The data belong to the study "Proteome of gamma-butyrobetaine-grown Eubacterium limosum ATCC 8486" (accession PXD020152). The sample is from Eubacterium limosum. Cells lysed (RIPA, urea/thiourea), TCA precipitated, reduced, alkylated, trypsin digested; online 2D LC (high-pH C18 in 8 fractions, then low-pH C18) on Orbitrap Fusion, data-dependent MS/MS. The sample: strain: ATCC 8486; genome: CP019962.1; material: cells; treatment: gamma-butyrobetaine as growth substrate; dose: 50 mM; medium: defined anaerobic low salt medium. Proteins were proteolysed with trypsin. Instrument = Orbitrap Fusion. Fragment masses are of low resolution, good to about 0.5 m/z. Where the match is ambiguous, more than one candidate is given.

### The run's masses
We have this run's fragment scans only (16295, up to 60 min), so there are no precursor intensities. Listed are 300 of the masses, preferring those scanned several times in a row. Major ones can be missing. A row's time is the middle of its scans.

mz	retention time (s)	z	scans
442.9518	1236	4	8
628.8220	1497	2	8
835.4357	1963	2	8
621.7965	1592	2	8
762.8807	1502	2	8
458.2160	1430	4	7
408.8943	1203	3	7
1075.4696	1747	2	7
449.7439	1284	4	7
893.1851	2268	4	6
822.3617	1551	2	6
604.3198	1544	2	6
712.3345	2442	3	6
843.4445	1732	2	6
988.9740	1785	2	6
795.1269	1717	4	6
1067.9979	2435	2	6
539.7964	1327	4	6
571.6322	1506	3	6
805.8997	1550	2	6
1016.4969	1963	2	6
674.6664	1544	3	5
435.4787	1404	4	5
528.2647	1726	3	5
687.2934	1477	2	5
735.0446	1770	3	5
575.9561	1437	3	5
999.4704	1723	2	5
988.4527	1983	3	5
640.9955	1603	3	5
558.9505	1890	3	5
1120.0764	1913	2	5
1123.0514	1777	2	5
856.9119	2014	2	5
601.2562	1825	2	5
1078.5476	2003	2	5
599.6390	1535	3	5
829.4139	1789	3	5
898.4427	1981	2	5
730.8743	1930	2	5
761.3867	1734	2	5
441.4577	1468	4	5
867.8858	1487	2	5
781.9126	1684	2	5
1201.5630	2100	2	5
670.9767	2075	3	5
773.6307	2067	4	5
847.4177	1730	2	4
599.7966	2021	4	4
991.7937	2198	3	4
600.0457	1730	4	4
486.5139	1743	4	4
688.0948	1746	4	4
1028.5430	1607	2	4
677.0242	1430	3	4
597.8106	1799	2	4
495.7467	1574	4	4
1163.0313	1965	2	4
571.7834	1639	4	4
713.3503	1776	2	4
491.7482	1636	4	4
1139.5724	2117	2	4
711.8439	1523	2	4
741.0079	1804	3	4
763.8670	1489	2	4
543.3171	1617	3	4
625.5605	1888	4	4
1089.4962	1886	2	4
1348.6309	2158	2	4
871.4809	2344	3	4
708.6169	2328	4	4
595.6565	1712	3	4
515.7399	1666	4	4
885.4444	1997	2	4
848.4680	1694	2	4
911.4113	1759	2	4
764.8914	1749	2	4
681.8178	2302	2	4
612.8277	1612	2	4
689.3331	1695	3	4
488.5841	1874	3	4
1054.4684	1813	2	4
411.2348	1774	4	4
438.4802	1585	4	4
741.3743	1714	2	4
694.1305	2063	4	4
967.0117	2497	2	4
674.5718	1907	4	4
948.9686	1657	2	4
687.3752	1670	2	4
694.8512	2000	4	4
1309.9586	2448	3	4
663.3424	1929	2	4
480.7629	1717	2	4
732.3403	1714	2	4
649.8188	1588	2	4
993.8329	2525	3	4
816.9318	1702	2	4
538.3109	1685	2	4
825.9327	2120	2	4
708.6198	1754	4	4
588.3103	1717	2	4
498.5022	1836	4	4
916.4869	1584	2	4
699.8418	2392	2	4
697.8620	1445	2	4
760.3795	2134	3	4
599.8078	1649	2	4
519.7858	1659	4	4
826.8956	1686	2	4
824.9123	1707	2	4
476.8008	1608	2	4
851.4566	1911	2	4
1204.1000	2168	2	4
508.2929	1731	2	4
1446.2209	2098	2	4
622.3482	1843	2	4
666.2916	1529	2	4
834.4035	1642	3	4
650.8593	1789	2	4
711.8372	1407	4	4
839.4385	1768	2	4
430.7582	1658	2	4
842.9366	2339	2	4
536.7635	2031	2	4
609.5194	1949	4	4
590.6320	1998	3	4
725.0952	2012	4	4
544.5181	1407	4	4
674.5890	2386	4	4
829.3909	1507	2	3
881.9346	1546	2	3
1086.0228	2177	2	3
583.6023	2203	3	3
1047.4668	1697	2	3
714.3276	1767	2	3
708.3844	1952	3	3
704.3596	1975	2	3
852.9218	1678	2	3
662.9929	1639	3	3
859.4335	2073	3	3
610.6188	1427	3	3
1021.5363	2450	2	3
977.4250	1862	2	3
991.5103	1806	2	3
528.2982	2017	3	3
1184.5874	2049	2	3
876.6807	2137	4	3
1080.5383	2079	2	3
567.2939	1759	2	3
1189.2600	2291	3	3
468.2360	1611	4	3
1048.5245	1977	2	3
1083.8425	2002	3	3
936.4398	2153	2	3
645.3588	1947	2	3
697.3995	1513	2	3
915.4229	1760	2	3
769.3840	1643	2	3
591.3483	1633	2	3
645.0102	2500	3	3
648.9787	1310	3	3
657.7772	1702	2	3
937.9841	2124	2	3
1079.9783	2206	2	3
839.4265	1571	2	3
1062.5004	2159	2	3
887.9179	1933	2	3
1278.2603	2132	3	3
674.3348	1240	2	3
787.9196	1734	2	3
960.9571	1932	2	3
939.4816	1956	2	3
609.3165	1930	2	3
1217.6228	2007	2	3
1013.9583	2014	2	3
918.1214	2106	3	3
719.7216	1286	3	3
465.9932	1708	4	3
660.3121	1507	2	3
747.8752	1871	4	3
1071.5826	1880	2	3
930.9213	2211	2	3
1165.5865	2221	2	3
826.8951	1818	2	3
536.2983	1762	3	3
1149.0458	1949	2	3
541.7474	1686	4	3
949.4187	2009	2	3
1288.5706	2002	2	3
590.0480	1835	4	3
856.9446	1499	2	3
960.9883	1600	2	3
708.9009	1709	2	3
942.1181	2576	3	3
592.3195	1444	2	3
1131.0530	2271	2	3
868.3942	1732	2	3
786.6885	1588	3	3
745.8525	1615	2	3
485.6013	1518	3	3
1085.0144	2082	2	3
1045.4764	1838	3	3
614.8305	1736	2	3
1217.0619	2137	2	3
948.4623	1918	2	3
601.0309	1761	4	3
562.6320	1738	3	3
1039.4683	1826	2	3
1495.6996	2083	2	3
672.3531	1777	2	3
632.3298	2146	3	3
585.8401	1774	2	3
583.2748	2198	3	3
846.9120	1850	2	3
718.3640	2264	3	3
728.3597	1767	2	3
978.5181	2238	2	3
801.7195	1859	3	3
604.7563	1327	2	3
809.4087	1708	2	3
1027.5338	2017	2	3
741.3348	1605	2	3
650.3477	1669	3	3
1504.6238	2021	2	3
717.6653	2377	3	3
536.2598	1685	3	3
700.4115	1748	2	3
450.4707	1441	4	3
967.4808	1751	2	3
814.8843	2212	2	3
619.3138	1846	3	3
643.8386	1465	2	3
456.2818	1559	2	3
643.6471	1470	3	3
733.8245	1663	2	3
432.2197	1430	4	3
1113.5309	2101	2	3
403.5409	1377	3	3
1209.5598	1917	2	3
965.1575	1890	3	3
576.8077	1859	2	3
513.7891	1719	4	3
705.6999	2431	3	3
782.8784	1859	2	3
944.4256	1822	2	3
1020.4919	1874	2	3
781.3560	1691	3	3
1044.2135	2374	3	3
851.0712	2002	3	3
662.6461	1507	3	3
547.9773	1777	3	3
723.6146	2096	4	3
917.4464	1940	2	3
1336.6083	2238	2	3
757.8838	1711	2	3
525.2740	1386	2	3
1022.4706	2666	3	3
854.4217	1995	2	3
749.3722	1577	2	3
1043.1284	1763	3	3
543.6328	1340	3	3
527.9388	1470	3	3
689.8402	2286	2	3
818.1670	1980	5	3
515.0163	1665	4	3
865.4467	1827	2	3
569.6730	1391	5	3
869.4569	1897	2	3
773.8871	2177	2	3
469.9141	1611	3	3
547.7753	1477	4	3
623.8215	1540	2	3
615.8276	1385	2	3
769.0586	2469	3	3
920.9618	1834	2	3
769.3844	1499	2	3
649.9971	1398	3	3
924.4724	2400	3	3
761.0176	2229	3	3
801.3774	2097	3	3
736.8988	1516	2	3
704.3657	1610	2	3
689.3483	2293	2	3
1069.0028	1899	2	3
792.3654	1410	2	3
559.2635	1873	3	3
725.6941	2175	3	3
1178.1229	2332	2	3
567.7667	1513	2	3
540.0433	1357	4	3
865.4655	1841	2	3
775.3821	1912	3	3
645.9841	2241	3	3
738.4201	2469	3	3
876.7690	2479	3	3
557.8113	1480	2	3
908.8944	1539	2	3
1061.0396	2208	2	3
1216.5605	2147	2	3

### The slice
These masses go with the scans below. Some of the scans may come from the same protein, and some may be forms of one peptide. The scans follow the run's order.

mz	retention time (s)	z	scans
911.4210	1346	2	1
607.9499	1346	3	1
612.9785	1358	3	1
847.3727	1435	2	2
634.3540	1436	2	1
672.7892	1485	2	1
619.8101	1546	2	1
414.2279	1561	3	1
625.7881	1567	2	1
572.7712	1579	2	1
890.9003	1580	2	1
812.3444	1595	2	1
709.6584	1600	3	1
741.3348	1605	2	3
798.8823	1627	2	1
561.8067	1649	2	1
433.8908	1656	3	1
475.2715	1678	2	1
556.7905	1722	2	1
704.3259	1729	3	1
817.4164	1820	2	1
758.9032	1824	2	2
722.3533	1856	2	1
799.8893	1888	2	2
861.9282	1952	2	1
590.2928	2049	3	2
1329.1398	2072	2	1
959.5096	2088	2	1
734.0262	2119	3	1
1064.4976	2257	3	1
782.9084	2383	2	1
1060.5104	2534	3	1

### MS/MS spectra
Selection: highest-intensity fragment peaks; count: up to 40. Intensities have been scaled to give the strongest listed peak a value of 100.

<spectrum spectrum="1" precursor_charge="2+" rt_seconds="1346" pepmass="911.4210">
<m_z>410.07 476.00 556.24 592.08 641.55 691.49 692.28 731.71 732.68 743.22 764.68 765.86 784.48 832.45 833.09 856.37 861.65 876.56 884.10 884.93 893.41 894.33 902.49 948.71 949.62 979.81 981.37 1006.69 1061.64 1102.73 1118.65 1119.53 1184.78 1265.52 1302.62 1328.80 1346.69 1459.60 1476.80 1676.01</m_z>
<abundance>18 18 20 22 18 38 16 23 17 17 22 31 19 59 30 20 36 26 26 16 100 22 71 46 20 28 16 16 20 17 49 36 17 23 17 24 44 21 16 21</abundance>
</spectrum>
Putative peptide: SASDDDLGIEQSEEAKK (almost certain)
Source protein: Chaperone protein HtpG (htpG, A0AAC9W1V7)
Annotation:
691.49,y6
948.71,y8
1061.64,y9
1118.65,y10
1346.69,y12
731.71,y13++
832.45,y15++
1476.80,b14
1676.01,b16
1328.80,y12-H2O
743.22,b8-H2O
856.37,b9-H2O
1459.60,b14-NH3
902.49,prec-H2O++
949.62,y8 13C
1119.53,y10 13C

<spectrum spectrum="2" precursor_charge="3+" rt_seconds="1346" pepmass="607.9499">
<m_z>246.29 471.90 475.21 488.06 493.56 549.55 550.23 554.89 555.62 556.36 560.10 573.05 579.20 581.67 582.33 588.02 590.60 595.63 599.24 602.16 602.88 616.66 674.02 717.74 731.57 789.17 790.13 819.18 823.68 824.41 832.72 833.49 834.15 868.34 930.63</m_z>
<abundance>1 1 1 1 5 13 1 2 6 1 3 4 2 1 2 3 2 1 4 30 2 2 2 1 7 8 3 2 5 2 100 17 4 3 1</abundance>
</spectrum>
Putative peptide: SASDDDLGIEQSEEAKK (almost certain)
Source protein: Chaperone protein HtpG (htpG, A0AAC9W1V7)
Annotation:
560.10,y10++
616.66,y11++
731.57,y13++
789.17,y14++
832.72,y15++
549.55,y15-H2O+++
602.16,prec-H2O+++

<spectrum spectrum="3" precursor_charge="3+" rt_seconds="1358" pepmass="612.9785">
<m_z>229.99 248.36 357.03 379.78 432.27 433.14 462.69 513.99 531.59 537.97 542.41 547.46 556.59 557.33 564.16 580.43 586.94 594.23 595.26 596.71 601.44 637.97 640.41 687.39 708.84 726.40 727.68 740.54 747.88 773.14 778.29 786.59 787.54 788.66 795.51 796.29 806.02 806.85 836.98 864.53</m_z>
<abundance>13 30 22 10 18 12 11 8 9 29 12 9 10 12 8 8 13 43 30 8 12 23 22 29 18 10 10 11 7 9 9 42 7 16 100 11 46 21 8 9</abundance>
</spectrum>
Putative peptide: LLGHHSISEHYVSETK (almost certain)
Source protein: Vitamin B12-dependent ribonucleotide reductase (B2M23_17070, A0AAC9QWY7)
Annotation:
248.36,y2
726.40,y6
432.27,y7++
596.71,y10++
640.41,y11++
708.84,y12++
806.02,y14++
379.78,b7++
556.59,b10++
637.97,b11++
687.39,b12++
795.51,b14++
547.46,b10-H2O++
786.59,b14-H2O++
836.98,b15-H2O++

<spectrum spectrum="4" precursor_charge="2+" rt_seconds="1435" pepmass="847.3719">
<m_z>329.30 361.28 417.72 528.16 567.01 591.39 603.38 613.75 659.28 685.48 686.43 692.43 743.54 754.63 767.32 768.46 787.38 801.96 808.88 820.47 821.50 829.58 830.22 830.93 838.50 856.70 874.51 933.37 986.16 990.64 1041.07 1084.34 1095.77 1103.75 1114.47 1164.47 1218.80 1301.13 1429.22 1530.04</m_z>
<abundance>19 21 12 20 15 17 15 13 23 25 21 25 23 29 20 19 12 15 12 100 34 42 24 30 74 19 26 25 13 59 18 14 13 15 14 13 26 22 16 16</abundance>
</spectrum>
Compared with scan 1, the neutral mass is about 128.10 Da lighter. Shifted by that mass: scan 1's y8 to 820.47 (y7 here), y9 to 933.37 (y8 here), y10 to 990.64 (y9 here).
Putative peptide: SASDDDLGIEQSEEAK (highly likely)
Source protein: Chaperone protein HtpG (htpG, A0AAC9W1V7)
Annotation:
820.47,y7
933.37,y8
990.64,y9
1103.75,y10
361.28,b4
591.39,b6
874.51,b9
329.30,y3-H2O
743.54,b8-H2O
1114.47,b11-NH3
1218.80,y11 or b12
838.50,prec-H2O++
821.50,y7 13C

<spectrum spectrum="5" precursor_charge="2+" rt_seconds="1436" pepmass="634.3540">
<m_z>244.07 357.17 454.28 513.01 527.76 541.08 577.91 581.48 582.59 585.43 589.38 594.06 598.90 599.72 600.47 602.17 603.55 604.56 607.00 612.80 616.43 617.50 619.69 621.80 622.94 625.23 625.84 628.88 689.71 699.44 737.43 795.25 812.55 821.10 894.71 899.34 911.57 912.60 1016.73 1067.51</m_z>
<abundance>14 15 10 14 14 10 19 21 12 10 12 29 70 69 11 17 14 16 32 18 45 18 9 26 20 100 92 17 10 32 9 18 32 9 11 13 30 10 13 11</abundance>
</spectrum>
Putative peptide: ENIVINSTHIK (almost certain)
Source protein: a variant or close relative of Chromosomal replication initiator protein DnaA (dnaA, A0ABT5UTZ1)
Annotation:
585.43,y5
699.44,y6
812.55,y7
911.57,y8
513.01,y9++
244.07,b2
357.17,b3
625.23,prec-H2O++
912.60,y8 13C

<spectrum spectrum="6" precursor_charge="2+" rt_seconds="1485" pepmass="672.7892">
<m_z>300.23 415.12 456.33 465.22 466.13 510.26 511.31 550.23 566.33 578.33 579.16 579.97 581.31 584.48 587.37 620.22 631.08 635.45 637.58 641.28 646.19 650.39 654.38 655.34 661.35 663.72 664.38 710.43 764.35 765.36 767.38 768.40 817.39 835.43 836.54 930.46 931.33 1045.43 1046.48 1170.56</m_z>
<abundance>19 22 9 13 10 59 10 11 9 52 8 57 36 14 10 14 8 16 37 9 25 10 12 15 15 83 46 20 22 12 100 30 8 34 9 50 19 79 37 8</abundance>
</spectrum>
Putative peptide: DAIDYGEAN(+0.98)GYR (highly likely)
Source protein: Vitamin B12-dependent ribonucleotide reductase (B2M23_17070, A0AAC9QWY7)
Annotation:
510.26,y4
581.31,y5
710.43,y6
767.38,y7
930.46,y8
1045.43,y9
579.97,y10++
300.23,b3
415.12,b4
578.33,b5
635.45,b6
764.35,b7
835.43,b8
1170.56,b11
817.39,b8-H2O
550.23,a5
663.72,prec-H2O++
511.31,y4 13C
579.16,b5 13C
765.36,b7 13C
768.40,y7 13C
836.54,b8 13C
931.33,y8 13C
1046.48,y9 13C

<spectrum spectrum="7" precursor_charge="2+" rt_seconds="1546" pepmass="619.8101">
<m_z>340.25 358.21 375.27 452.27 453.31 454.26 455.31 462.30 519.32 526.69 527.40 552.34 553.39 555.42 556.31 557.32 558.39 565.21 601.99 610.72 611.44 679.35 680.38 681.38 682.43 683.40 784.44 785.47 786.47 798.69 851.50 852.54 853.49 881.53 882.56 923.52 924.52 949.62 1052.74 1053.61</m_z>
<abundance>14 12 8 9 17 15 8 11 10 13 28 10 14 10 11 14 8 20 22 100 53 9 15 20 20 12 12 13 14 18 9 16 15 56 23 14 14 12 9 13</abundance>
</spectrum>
Putative peptide: GGSGVGTNFSSLR (highly likely)
Source protein: Vitamin B12-dependent ribonucleotide reductase (B2M23_17070, A0AAC9QWY7)
Annotation:
375.27,y3
462.30,y4
881.53,y8
519.32,y10++
358.21,b5
340.25,b5-H2O
610.72,prec-H2O++
882.56,y8 13C

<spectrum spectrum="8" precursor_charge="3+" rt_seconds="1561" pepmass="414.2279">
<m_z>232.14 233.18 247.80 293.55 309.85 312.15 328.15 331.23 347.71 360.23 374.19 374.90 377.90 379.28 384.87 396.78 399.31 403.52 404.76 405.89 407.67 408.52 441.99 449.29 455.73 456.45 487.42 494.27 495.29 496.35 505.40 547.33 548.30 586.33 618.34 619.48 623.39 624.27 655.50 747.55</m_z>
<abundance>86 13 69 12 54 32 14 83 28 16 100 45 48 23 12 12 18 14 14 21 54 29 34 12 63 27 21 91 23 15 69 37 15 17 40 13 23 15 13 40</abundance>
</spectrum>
Putative peptide: KAVTFAEYVGR (almost certain)
Source protein: Chaperone protein HtpG (htpG, A0AAC9W1V7)
Annotation:
232.14,y2
331.23,y3
494.27,y4
247.80,y4++
623.39,y5
312.15,y5++
347.71,y6++
547.33,b5
618.34,b6
309.85,b6++
747.55,b7
374.19,b7++
455.73,b8++
505.40,b9++
495.29,y4 13C
548.30,b5 13C
619.48,b6 13C

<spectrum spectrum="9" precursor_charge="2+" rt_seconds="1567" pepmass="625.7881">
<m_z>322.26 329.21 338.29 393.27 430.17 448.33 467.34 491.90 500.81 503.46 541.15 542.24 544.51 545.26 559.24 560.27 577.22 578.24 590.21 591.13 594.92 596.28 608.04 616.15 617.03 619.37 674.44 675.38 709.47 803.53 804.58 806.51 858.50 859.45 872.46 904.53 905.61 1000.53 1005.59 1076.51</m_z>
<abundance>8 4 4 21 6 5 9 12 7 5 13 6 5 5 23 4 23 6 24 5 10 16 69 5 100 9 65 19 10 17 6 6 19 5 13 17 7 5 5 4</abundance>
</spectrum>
Putative peptide: YSQYLEEYR (almost certain)
Source protein: Chaperone protein HtpG (htpG, A0AAC9W1V7)
Annotation:
338.29,y2
467.34,y3
596.28,y4
709.47,y5
872.46,y6
1000.53,y7
500.81,y7++
544.51,y8++
1076.51,b8
491.90,y7-H2O++
617.03,prec-H2O++

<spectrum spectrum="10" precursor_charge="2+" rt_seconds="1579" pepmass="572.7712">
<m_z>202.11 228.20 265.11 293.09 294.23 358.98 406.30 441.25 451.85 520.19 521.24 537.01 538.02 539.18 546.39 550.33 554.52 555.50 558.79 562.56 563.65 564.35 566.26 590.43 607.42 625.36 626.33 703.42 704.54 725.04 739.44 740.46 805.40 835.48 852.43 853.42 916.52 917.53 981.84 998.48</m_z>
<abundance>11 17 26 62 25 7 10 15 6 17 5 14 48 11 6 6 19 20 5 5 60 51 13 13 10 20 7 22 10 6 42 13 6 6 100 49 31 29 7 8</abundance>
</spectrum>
Putative peptide: YEINSPYMK (about even) / YEINSPFM(+15.99)K (about even)
Different peptides fit this precursor.
Source protein: Vitamin B12-dependent ribonucleotide reductase (B2M23_17070, A0AAC9QWY7), if the peptide is right
Annotation (first sequence):
441.25,y3
538.02,y4
625.36,y5
739.44,y6
852.43,y7
293.09,b2
406.30,b3
520.19,b4
607.42,b5
998.48,b8
835.48,y7-NH3
265.11,a2
563.65,prec-H2O++
539.18,y4 13C
626.33,y5 13C
740.46,y6 13C
853.42,y7 13C

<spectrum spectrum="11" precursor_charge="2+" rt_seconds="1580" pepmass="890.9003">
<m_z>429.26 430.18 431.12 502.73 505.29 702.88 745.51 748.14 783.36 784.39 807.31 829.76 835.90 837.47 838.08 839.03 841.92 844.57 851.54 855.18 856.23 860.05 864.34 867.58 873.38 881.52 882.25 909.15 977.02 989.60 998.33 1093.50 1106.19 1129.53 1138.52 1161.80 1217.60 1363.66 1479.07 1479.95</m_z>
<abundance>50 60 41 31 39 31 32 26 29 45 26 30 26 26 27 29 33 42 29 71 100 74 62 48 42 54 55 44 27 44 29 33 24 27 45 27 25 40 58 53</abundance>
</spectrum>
Putative peptide: unidentified

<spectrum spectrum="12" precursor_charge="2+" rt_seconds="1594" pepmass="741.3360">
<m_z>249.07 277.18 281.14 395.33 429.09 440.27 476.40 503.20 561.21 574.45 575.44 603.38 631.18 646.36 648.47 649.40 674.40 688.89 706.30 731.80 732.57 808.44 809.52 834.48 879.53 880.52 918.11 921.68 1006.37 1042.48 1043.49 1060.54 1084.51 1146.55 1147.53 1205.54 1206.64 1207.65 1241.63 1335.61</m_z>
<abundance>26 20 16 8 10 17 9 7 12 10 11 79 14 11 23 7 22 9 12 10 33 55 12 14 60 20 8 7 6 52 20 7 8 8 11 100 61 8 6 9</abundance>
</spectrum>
Putative peptide: YIYYAC(+57.02)GDSIEK (almost certain)
Source protein: Chaperone protein HtpG (htpG, A0AAC9W1V7)
Annotation:
476.40,y4
648.47,y6
808.44,y7
879.53,y8
1042.48,y9
1205.54,y10
277.18,b2
440.27,b3
603.38,b4
674.40,b5
834.48,b6
1006.37,b8
1335.61,b11
574.45,y5-NH3
575.44,a4
646.36,a5
732.57,prec-H2O++
649.40,y6 13C
809.52,y7 13C
880.52,y8 13C
1043.49,y9 13C

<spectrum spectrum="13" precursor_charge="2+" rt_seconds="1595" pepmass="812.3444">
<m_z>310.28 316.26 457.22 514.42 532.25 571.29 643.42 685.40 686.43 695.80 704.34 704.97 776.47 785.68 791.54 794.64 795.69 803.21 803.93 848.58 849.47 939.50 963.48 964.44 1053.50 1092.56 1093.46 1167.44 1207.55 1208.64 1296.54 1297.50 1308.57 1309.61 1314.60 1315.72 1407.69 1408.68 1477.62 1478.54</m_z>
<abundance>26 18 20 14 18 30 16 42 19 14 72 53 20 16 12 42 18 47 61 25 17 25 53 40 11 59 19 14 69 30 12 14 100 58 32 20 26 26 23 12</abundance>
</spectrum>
Putative peptide: SEVTDEDYNNFYK (almost certain)
Source protein: Chaperone protein HtpG (htpG, A0AAC9W1V7)
Annotation:
310.28,y2
457.22,y3
571.29,y4
685.40,y5
848.58,y6
963.48,y7
1092.56,y8
1207.55,y9
1308.57,y10
1407.69,y11
704.34,y11++
316.26,b3
532.25,b5
776.47,b7
939.50,b8
1053.50,b9
1167.44,b10
1314.60,b11
1477.62,b12
514.42,b5-H2O
643.42,b6-H2O
1296.54,b11-H2O
1297.50,b11-NH3
803.21,prec-H2O++
686.43,y5 13C
849.47,y6 13C
964.44,y7 13C
1093.46,y8 13C
1208.64,y9 13C
1309.61,y10 13C
1315.72,b11 13C
1408.68,y11 13C
1478.54,b12 13C

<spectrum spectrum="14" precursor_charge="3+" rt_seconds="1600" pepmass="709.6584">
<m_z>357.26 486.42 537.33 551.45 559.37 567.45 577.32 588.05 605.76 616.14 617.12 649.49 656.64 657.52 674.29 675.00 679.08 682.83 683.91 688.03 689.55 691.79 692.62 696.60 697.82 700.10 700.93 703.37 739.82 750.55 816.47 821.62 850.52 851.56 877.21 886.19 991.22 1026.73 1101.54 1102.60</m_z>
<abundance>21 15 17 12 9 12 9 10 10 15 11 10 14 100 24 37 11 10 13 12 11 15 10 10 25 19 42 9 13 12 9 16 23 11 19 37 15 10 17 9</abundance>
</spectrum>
Putative peptide: VAGHLTDDYEEM(+15.99)TYEPLK (highly likely)
Source protein: Vitamin B12-dependent ribonucleotide reductase (B2M23_17070, A0AAC9QWY7)
Annotation:
357.26,y3
486.42,y4
649.49,y5
750.55,y6
1026.73,y8
1101.54,b10
616.14,b11++
689.55,b12++
739.82,b13++
821.62,b14++
886.19,b15++
991.22,b17++
551.45,b10++ or a6
1102.60,b10 13C

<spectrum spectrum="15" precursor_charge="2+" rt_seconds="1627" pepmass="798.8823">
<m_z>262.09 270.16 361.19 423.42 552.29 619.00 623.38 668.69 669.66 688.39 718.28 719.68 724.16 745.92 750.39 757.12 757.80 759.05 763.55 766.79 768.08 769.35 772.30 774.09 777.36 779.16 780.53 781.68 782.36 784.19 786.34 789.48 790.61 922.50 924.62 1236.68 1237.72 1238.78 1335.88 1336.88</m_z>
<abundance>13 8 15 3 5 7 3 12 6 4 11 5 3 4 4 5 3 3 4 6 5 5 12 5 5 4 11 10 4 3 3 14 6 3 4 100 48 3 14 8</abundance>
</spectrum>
Putative peptide: TC(+57.02)VPSQTEAAEYLK (almost certain)
Source protein: DUF2974 domain-containing protein (B2M23_13070, A0AAC9QVH4)
Annotation:
423.42,y3
552.29,y4
623.38,y5
924.62,y8
1236.68,y11
619.00,y11++
1335.88,y12
668.69,y12++
262.09,b2
361.19,b3
1237.72,y11 13C
1336.88,y12 13C

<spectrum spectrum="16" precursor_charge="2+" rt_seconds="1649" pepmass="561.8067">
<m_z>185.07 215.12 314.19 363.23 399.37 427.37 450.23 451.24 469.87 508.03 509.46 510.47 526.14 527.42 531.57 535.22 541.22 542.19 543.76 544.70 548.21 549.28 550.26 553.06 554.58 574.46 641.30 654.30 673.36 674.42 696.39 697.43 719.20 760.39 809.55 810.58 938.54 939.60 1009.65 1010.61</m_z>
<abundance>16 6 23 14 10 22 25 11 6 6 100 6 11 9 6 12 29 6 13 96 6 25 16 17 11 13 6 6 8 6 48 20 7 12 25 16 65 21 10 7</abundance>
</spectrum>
Putative peptide: IAEIFVSTDK (almost certain)
Source protein: Vitamin B12-dependent ribonucleotide reductase (B2M23_17070, A0AAC9QWY7)
Annotation:
363.23,y3
450.23,y4
549.28,y5
696.39,y6
809.55,y7
938.54,y8
469.87,y8++
1009.65,y9
185.07,b2
314.19,b3
427.37,b4
574.46,b5
673.36,b6
760.39,b7
399.37,a4
553.06,prec-H2O++
697.43,y6 13C
810.58,y7 13C
939.60,y8 13C
1010.61,y9 13C

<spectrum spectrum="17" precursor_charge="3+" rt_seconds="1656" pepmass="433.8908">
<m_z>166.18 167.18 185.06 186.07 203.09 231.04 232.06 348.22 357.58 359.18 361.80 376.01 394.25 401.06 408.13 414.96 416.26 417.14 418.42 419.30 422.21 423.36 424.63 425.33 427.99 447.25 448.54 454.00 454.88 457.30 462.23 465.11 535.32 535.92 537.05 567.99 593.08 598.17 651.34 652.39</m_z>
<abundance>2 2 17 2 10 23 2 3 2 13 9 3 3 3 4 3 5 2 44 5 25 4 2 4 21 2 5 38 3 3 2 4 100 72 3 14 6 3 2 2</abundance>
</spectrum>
Putative peptide: DDYAIHIIPDK (almost certain)
Source protein: Chaperone protein HtpG (htpG, A0AAC9W1V7)
Annotation:
359.18,y3
361.80,y6++
418.42,y7++
454.00,y8++
535.32,y9++
231.04,b2
394.25,b3
465.11,b4
203.09,a2
427.99,prec-H2O+++

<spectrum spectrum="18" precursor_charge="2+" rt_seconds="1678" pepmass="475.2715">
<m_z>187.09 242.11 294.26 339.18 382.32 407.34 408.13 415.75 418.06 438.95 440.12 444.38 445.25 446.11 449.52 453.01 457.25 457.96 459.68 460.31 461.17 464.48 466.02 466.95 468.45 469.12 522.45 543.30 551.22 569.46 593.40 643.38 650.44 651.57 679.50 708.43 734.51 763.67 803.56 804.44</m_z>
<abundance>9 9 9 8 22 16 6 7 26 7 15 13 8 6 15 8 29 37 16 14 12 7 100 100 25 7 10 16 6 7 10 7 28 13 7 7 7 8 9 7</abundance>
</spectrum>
Putative peptide: DALKDIFK (almost certain)
Source protein: Chromosomal replication initiator protein DnaA (dnaA, A0ABT5UTZ1)
Annotation:
294.26,y2
407.34,y3
522.45,y4
650.44,y5
763.67,y6
382.32,y6++
418.06,y7++
187.09,b2
543.30,b5
803.56,b7
466.02,prec-H2O++
651.57,y5 13C

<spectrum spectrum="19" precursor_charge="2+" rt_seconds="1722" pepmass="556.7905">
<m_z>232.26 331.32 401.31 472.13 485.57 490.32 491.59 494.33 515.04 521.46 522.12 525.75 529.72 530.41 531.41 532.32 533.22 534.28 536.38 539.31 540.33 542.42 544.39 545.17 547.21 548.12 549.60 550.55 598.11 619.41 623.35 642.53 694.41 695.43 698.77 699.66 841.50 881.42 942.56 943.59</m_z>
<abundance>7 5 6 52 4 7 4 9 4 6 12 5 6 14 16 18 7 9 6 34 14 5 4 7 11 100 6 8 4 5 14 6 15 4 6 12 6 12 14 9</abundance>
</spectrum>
Against scan 8, the neutral mass is about 128.10 Da lighter. Recurring here: that scan's y2, y3, y4 and y5. Moved by the same mass: that scan's b6 to 490.32 (b5 here), b7 to 619.41 (b6 here).
Putative peptide: AVTFAEYVGR (almost certain)
Source protein: Chaperone protein HtpG (htpG, A0AAC9W1V7)
Annotation:
232.26,y2
331.32,y3
494.33,y4
623.35,y5
694.41,y6
841.50,y7
942.56,y8
472.13,y8++
521.46,y9++
490.32,b5
619.41,b6
881.42,b8
401.31,b4-H2O
548.12,prec-H2O++
695.43,y6 13C
943.59,y8 13C

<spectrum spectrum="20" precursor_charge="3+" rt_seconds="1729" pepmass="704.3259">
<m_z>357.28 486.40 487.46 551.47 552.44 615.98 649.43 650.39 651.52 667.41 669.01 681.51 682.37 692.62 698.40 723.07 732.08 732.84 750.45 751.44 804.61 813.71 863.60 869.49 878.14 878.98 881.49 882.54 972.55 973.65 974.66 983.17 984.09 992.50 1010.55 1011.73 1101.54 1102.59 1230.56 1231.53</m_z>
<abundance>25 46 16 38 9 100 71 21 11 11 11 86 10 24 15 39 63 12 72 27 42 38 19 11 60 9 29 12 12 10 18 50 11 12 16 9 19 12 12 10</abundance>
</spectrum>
Compared with scan 14, this peptide measures about 16.00 Da lighter. Recurring here: that scan's b10, b11++, y3, y4, y5 and y6. Shifted by that mass, divided by the ion's charge: scan 14's b12++ to 681.51, b13++ to 732.08, b14++ to 813.71, b15++ to 878.14, b17++ to 983.17.
Putative peptide: VAGHLTDDYEEMTYEPLK (almost certain)
Source protein: Vitamin B12-dependent ribonucleotide reductase (B2M23_17070, A0AAC9QWY7)
Annotation:
357.28,y3
486.40,y4
649.43,y5
750.45,y6
881.49,y7
1010.55,y8
972.55,b9
1101.54,b10
551.47,b10++
1230.56,b11
615.98,b11++
681.51,b12++
732.08,b13++
813.71,b14++
878.14,b15++
983.17,b17++
992.50,y8-H2O
723.07,b13-H2O++
804.61,b14-H2O++
698.40,prec-H2O+++
487.46,y4 13C
650.39,y5 13C
751.44,y6 13C
882.54,y7 13C
1011.73,y8 13C
1102.59,b10 13C
1231.53,b11 13C

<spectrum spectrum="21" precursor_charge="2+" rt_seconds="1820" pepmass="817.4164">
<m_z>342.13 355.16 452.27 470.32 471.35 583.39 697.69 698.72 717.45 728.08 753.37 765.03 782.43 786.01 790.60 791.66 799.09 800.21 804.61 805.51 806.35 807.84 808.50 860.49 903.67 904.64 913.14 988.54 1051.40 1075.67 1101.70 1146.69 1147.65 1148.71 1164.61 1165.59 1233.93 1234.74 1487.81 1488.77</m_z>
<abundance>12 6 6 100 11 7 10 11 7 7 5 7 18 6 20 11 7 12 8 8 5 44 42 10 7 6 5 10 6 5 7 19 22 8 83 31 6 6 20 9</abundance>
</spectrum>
Putative peptide: SISNMLQYNIPPEK (almost certain)
Source protein: Vitamin B12-dependent ribonucleotide reductase (B2M23_17070, A0AAC9QWY7)
Annotation:
470.32,y4
583.39,y5
860.49,y7
988.54,y8
1101.70,y9
717.45,y12++
1051.40,b9
1164.61,b10
1487.81,b13
355.16,y3-H2O
452.27,y4-H2O
765.03,y13-H2O++
1146.69,b10-H2O
1147.65,b10-NH3
808.50,prec-H2O++
471.35,y4 13C
1148.71,b10-NH3 13C
1165.59,b10 13C
1488.77,b13 13C

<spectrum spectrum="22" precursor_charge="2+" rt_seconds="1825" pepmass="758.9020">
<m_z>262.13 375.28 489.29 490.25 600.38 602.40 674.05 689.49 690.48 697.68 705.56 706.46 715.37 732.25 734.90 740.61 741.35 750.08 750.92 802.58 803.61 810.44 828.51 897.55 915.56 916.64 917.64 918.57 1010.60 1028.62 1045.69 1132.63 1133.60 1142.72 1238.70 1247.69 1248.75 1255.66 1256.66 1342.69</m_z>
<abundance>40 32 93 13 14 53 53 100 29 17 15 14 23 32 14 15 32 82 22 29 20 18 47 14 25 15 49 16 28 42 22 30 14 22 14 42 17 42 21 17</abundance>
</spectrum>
Putative peptide: GLVDSQDLSLNISR (almost certain)
Source protein: Chaperone protein HtpG (htpG, A0AAC9W1V7)
Annotation:
262.13,y2
375.28,y3
489.29,y4
602.40,y5
689.49,y6
802.58,y7
917.64,y8
1045.69,y9
1132.63,y10
1247.69,y11
674.05,y12++
600.38,b6
715.37,b7
828.51,b8
915.56,b9
1028.62,b10
1142.72,b11
1255.66,b12
1342.69,b13
810.44,b8-H2O
897.55,b9-H2O
1010.60,b10-H2O
1238.70,b12-NH3
750.08,prec-H2O++
490.25,y4 13C
690.48,y6 13C
916.64,b9 13C
918.57,y8 13C
1133.60,y10 13C
1248.75,y11 13C
1256.66,b12 13C

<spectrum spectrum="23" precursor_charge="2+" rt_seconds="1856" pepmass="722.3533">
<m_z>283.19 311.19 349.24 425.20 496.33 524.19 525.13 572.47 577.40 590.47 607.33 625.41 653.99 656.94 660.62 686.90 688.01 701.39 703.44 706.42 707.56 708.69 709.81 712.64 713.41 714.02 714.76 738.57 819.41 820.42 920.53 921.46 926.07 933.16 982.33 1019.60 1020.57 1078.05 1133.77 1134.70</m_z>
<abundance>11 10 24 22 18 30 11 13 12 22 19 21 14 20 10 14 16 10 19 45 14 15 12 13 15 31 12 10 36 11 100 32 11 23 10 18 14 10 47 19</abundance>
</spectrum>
Putative peptide: YFNVTIEDIDSK (almost certain)
Source protein: Chromosomal replication initiator protein DnaA (dnaA, A0ABT5UTZ1)
Annotation:
349.24,y3
577.40,y5
706.42,y6
819.41,y7
920.53,y8
1019.60,y9
1133.77,y10
311.19,b2
425.20,b3
524.19,b4
625.41,b5
738.57,b6
607.33,b5-H2O
283.19,a2
496.33,a4
713.41,prec-H2O++
525.13,b4 13C
707.56,y6 13C
820.42,y7 13C
921.46,y8 13C
1020.57,y9 13C
1134.70,y10 13C

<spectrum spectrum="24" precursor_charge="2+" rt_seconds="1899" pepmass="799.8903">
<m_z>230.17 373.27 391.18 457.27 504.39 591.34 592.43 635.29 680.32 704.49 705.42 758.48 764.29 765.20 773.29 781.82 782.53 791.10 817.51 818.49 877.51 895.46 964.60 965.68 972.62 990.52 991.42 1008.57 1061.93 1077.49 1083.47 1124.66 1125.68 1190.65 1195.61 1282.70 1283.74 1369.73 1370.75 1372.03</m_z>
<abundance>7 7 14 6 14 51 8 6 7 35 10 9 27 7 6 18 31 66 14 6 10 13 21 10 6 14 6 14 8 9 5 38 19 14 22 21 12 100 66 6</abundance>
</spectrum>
Putative peptide: TQSSAC(+57.02)FILSIEDK (almost certain)
Source protein: Vitamin B12-dependent ribonucleotide reductase (B2M23_17070, A0AAC9QWY7)
Annotation:
391.18,y3
504.39,y4
591.34,y5
704.49,y6
817.51,y7
964.60,y8
1124.66,y9
1195.61,y10
1282.70,y11
1369.73,y12
230.17,b2
635.29,b6
782.53,b7
895.46,b8
1008.57,b9
373.27,y3-H2O
457.27,b5-H2O
764.29,b7-H2O
877.51,b8-H2O
990.52,b9-H2O
1077.49,b10-H2O
1190.65,b11-H2O
791.10,prec-H2O++
592.43,y5 13C
705.42,y6 13C
765.20,b7-H2O 13C
818.49,y7 13C
965.68,y8 13C
1125.68,y9 13C
1283.74,y11 13C
1370.75,y12 13C

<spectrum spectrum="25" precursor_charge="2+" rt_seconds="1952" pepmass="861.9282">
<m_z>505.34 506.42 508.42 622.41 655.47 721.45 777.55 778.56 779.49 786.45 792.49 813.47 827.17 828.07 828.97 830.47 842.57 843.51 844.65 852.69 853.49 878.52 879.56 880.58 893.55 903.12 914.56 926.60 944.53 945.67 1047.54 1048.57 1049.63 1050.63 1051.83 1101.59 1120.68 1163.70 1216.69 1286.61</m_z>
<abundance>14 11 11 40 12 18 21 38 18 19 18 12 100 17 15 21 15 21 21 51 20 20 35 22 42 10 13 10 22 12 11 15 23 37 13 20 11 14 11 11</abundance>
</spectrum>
Putative peptide: DINMENITAVNAYVR (almost certain)
Source protein: Uroporphyrinogen decarboxylase (URO-D) domain-containing protein (B2M23_01895, A0AAC9W1U5)
Annotation:
508.42,y4
622.41,y5
721.45,y6
792.49,y7
893.55,y8
1120.68,y10
830.47,b7
1101.59,b10
1286.61,b12
813.47,b7-NH3
852.69,prec-H2O++

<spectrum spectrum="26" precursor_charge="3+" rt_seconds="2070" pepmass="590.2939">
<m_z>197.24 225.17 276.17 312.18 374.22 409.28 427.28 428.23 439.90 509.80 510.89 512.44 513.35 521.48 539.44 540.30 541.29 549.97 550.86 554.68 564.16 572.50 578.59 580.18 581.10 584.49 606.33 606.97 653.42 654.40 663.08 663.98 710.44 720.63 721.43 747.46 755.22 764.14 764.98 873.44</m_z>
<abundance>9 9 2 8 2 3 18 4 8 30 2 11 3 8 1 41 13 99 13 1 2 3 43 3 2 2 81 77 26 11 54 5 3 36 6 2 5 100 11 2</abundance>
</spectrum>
Putative peptide: EISDILGYMLDKDEK (almost certain)
Source protein: Vitamin B12-dependent ribonucleotide reductase (B2M23_17070, A0AAC9QWY7)
Annotation:
276.17,y2
439.90,y7++
521.48,y8++
549.97,y9++
606.33,y10++
663.08,y11++
720.63,y12++
764.14,y13++
509.80,y13+++
225.17,b2-H2O
312.18,b3-H2O
427.28,b4-H2O
540.30,b5-H2O
653.42,b6-H2O
710.44,b7-H2O
428.23,b4-H2O 13C
541.29,b5-H2O 13C
654.40,b6-H2O 13C

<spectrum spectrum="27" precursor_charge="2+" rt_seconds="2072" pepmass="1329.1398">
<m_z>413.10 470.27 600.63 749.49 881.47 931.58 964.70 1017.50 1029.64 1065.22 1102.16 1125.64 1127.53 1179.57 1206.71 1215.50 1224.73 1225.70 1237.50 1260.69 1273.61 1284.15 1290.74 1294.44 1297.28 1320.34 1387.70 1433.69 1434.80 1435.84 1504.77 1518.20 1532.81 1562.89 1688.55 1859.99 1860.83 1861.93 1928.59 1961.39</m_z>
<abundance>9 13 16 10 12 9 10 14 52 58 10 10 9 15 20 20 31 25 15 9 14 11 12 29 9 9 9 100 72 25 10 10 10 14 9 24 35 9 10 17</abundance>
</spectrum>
Putative peptide: IDASAAAPTPETVPLQMEMEIEGEK (almost certain)
Source protein: Vitamin B12-dependent ribonucleotide reductase (B2M23_17070, A0AAC9QWY7)
Annotation:
964.70,y8
1433.69,y12
1532.81,y13
1859.99,y16
1029.64,y18++
1065.22,y19++
1179.57,y22++
1215.50,y23++
600.63,b7
1125.64,b12
1224.73,b13
1562.89,b16
1320.34,prec-H2O++
1225.70,b13 13C

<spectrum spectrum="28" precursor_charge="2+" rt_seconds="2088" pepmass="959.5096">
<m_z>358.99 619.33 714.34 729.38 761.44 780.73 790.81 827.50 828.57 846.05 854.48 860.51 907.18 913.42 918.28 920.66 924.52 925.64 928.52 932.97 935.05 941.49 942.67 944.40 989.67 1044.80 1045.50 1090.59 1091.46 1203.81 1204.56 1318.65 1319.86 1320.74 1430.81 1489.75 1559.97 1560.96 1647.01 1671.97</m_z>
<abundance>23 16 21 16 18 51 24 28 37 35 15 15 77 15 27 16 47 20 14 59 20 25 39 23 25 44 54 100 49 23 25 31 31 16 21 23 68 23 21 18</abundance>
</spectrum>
Putative peptide: MIIAGIDIGNASTETALAR with an M+1 precursor (more likely than not)
Source protein: Diol dehydratase reactivase subunit alpha (B2M23_06150, A0AAC9QSZ1), if the peptide is right
Annotation:
358.99,y3
761.44,y7
1090.59,y11
1203.81,y12
1318.65,y13
1559.97,y16
780.73,y16++
714.34,b7
827.50,b8
1671.97,b17
1091.46,y11 13C
1560.96,y16 13C

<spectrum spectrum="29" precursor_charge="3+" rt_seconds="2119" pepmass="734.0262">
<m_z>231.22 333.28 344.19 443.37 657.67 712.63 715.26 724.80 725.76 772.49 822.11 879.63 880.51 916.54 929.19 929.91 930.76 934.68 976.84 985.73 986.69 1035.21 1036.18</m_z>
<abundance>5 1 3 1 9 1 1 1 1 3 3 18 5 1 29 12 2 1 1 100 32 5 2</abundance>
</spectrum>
Putative peptide: MVIVDVDHPEIEEFVDWK (highly likely)
Source protein: Vitamin B12-dependent ribonucleotide reductase (B2M23_17070, A0AAC9QWY7)
Annotation:
333.28,y2
822.11,y13++
879.63,y14++
929.19,y15++
985.73,y16++
657.67,y16+++
1035.21,y17++
231.22,b2
344.19,b3
443.37,b4

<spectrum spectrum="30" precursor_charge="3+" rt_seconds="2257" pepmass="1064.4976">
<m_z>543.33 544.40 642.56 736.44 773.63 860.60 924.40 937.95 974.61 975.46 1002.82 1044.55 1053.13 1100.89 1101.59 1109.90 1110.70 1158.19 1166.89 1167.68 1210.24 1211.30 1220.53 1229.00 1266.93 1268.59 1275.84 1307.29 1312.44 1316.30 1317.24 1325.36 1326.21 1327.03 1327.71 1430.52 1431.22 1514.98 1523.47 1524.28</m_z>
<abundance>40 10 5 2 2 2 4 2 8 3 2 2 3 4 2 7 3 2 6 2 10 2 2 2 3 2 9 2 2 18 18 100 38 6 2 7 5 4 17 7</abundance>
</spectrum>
Putative peptide: AKEDYEPQYDTYLEEETLNSMVPLWK (highly likely)
Source protein: Chaperone protein HtpG (htpG, A0AAC9W1V7)
Annotation:
543.33,y4
642.56,y5
773.63,y6
860.60,y7
974.61,y8
736.44,b6
937.95,b15++
1053.13,b17++
1166.89,b19++
1210.24,b20++
1275.84,b21++
1325.36,b22++
1430.52,b24++
1523.47,b25++
1316.30,b22-H2O++
544.40,y4 13C
975.46,y8 13C

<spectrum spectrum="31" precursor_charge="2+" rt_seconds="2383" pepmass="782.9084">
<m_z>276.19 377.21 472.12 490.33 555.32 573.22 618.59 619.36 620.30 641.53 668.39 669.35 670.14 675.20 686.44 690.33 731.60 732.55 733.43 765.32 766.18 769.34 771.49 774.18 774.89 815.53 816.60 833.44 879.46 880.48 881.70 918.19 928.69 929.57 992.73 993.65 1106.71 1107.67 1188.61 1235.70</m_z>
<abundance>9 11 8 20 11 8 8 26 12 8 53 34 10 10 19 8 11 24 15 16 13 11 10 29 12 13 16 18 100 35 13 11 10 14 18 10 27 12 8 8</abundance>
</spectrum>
Putative peptide: ESLENIFLELTEK (almost certain)
Source protein: 3-dehydroquinate dehydratase (B2M23_00250, A0AAC9QQV3)
Annotation:
276.19,y2
377.21,y3
490.33,y4
619.36,y5
732.55,y6
879.46,y7
992.73,y8
1106.71,y9
1235.70,y10
618.59,y10++
675.20,y11++
573.22,b5
686.44,b6
833.44,b7
1188.61,b10
472.12,y4-H2O
555.32,b5-H2O
668.39,b6-H2O
815.53,b7-H2O
929.57,b8-NH3
774.18,prec-H2O++
620.30,y5 13C
880.48,y7 13C
993.65,y8 13C
1107.67,y9 13C

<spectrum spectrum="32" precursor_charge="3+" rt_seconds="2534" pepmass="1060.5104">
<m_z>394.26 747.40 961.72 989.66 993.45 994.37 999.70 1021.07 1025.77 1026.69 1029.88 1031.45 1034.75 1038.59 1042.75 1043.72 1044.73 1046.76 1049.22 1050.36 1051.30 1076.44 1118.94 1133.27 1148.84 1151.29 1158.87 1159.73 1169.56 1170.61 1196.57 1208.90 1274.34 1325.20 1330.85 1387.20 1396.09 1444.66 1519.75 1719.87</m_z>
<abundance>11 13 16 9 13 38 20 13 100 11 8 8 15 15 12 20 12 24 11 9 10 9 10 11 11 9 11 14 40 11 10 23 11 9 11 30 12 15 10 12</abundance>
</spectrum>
Putative peptide: none found

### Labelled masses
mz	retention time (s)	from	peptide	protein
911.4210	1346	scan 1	SASDDDLGIEQSEEAKK	htpG
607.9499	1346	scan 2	SASDDDLGIEQSEEAKK	htpG
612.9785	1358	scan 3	LLGHHSISEHYVSETK	Vitamin B12-dependent ribonucleotide reductase (A0AAC9QWY7)
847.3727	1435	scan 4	SASDDDLGIEQSEEAK	htpG
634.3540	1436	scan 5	ENIVINSTHIK	a variant or close relative of dnaA
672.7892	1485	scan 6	DAIDYGEAN(+0.98)GYR	Vitamin B12-dependent ribonucleotide reductase (A0AAC9QWY7)
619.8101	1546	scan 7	GGSGVGTNFSSLR	Vitamin B12-dependent ribonucleotide reductase (A0AAC9QWY7)
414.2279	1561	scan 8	KAVTFAEYVGR	htpG
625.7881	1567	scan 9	YSQYLEEYR	htpG
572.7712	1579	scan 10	YEINSPYMK (only a guess)	Vitamin B12-dependent ribonucleotide reductase (A0AAC9QWY7), if the peptide is right
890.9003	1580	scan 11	unknown	-
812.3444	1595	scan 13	SEVTDEDYNNFYK	htpG
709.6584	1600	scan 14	VAGHLTDDYEEM(+15.99)TYEPLK	Vitamin B12-dependent ribonucleotide reductase (A0AAC9QWY7)
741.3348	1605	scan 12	YIYYAC(+57.02)GDSIEK	htpG
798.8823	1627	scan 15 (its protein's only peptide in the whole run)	TC(+57.02)VPSQTEAAEYLK	DUF2974 domain-containing protein (A0AAC9QVH4) (rests on one peptide)
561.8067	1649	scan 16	IAEIFVSTDK	Vitamin B12-dependent ribonucleotide reductase (A0AAC9QWY7)
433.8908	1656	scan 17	DDYAIHIIPDK	htpG
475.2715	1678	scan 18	DALKDIFK	dnaA
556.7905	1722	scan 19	AVTFAEYVGR	htpG
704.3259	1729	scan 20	VAGHLTDDYEEMTYEPLK	Vitamin B12-dependent ribonucleotide reductase (A0AAC9QWY7)
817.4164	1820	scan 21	SISNMLQYNIPPEK	Vitamin B12-dependent ribonucleotide reductase (A0AAC9QWY7)
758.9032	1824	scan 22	GLVDSQDLSLNISR	htpG
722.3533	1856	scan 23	YFNVTIEDIDSK	dnaA
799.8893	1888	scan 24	TQSSAC(+57.02)FILSIEDK	Vitamin B12-dependent ribonucleotide reductase (A0AAC9QWY7)
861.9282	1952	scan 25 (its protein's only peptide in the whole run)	DINMENITAVNAYVR	Uroporphyrinogen decarboxylase (URO-D) domain-containing protein (A0AAC9W1U5) (rests on one peptide)
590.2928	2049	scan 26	EISDILGYMLDKDEK	Vitamin B12-dependent ribonucleotide reductase (A0AAC9QWY7)
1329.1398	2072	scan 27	IDASAAAPTPETVPLQMEMEIEGEK	Vitamin B12-dependent ribonucleotide reductase (A0AAC9QWY7)
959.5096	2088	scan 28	MIIAGIDIGNASTETALAR with an M+1 precursor (uncertain)	Diol dehydratase reactivase subunit alpha (A0AAC9QSZ1), if the peptide is right
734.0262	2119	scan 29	MVIVDVDHPEIEEFVDWK	Vitamin B12-dependent ribonucleotide reductase (A0AAC9QWY7)
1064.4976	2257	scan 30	AKEDYEPQYDTYLEEETLNSMVPLWK	htpG
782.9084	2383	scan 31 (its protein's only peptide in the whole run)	ESLENIFLELTEK	3-dehydroquinate dehydratase (A0AAC9QQV3) (rests on one peptide)
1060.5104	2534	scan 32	unknown	-

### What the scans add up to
- Scans 1, 2, 4, 8, 9, 12, 13, 17, 19, 22 and 30: 10 peptides of Chaperone protein HtpG (htpG, A0AAC9W1V7). These scans cover residues 58-68, 182-190, 224-249, 253-265, 337-350, 424-434, 441-452 and 494-510 of its 636 residues.
- Scans 3, 6, 7, 14, 16, 20, 21, 24, 26, 27 and 29: 10 peptides of Vitamin B12-dependent ribonucleotide reductase (B2M23_17070, A0AAC9QWY7). These scans cover residues 173-202, 206-218, 259-276, 542-559, 583-594, 656-670, 828-837, 852-865 and 922-946 of its 979 residues. Scan 10 may belong here too.
- Scans 5, 18 and 23: 3 peptides of Chromosomal replication initiator protein DnaA (dnaA, A0ABT5UTZ1) or of its close relatives.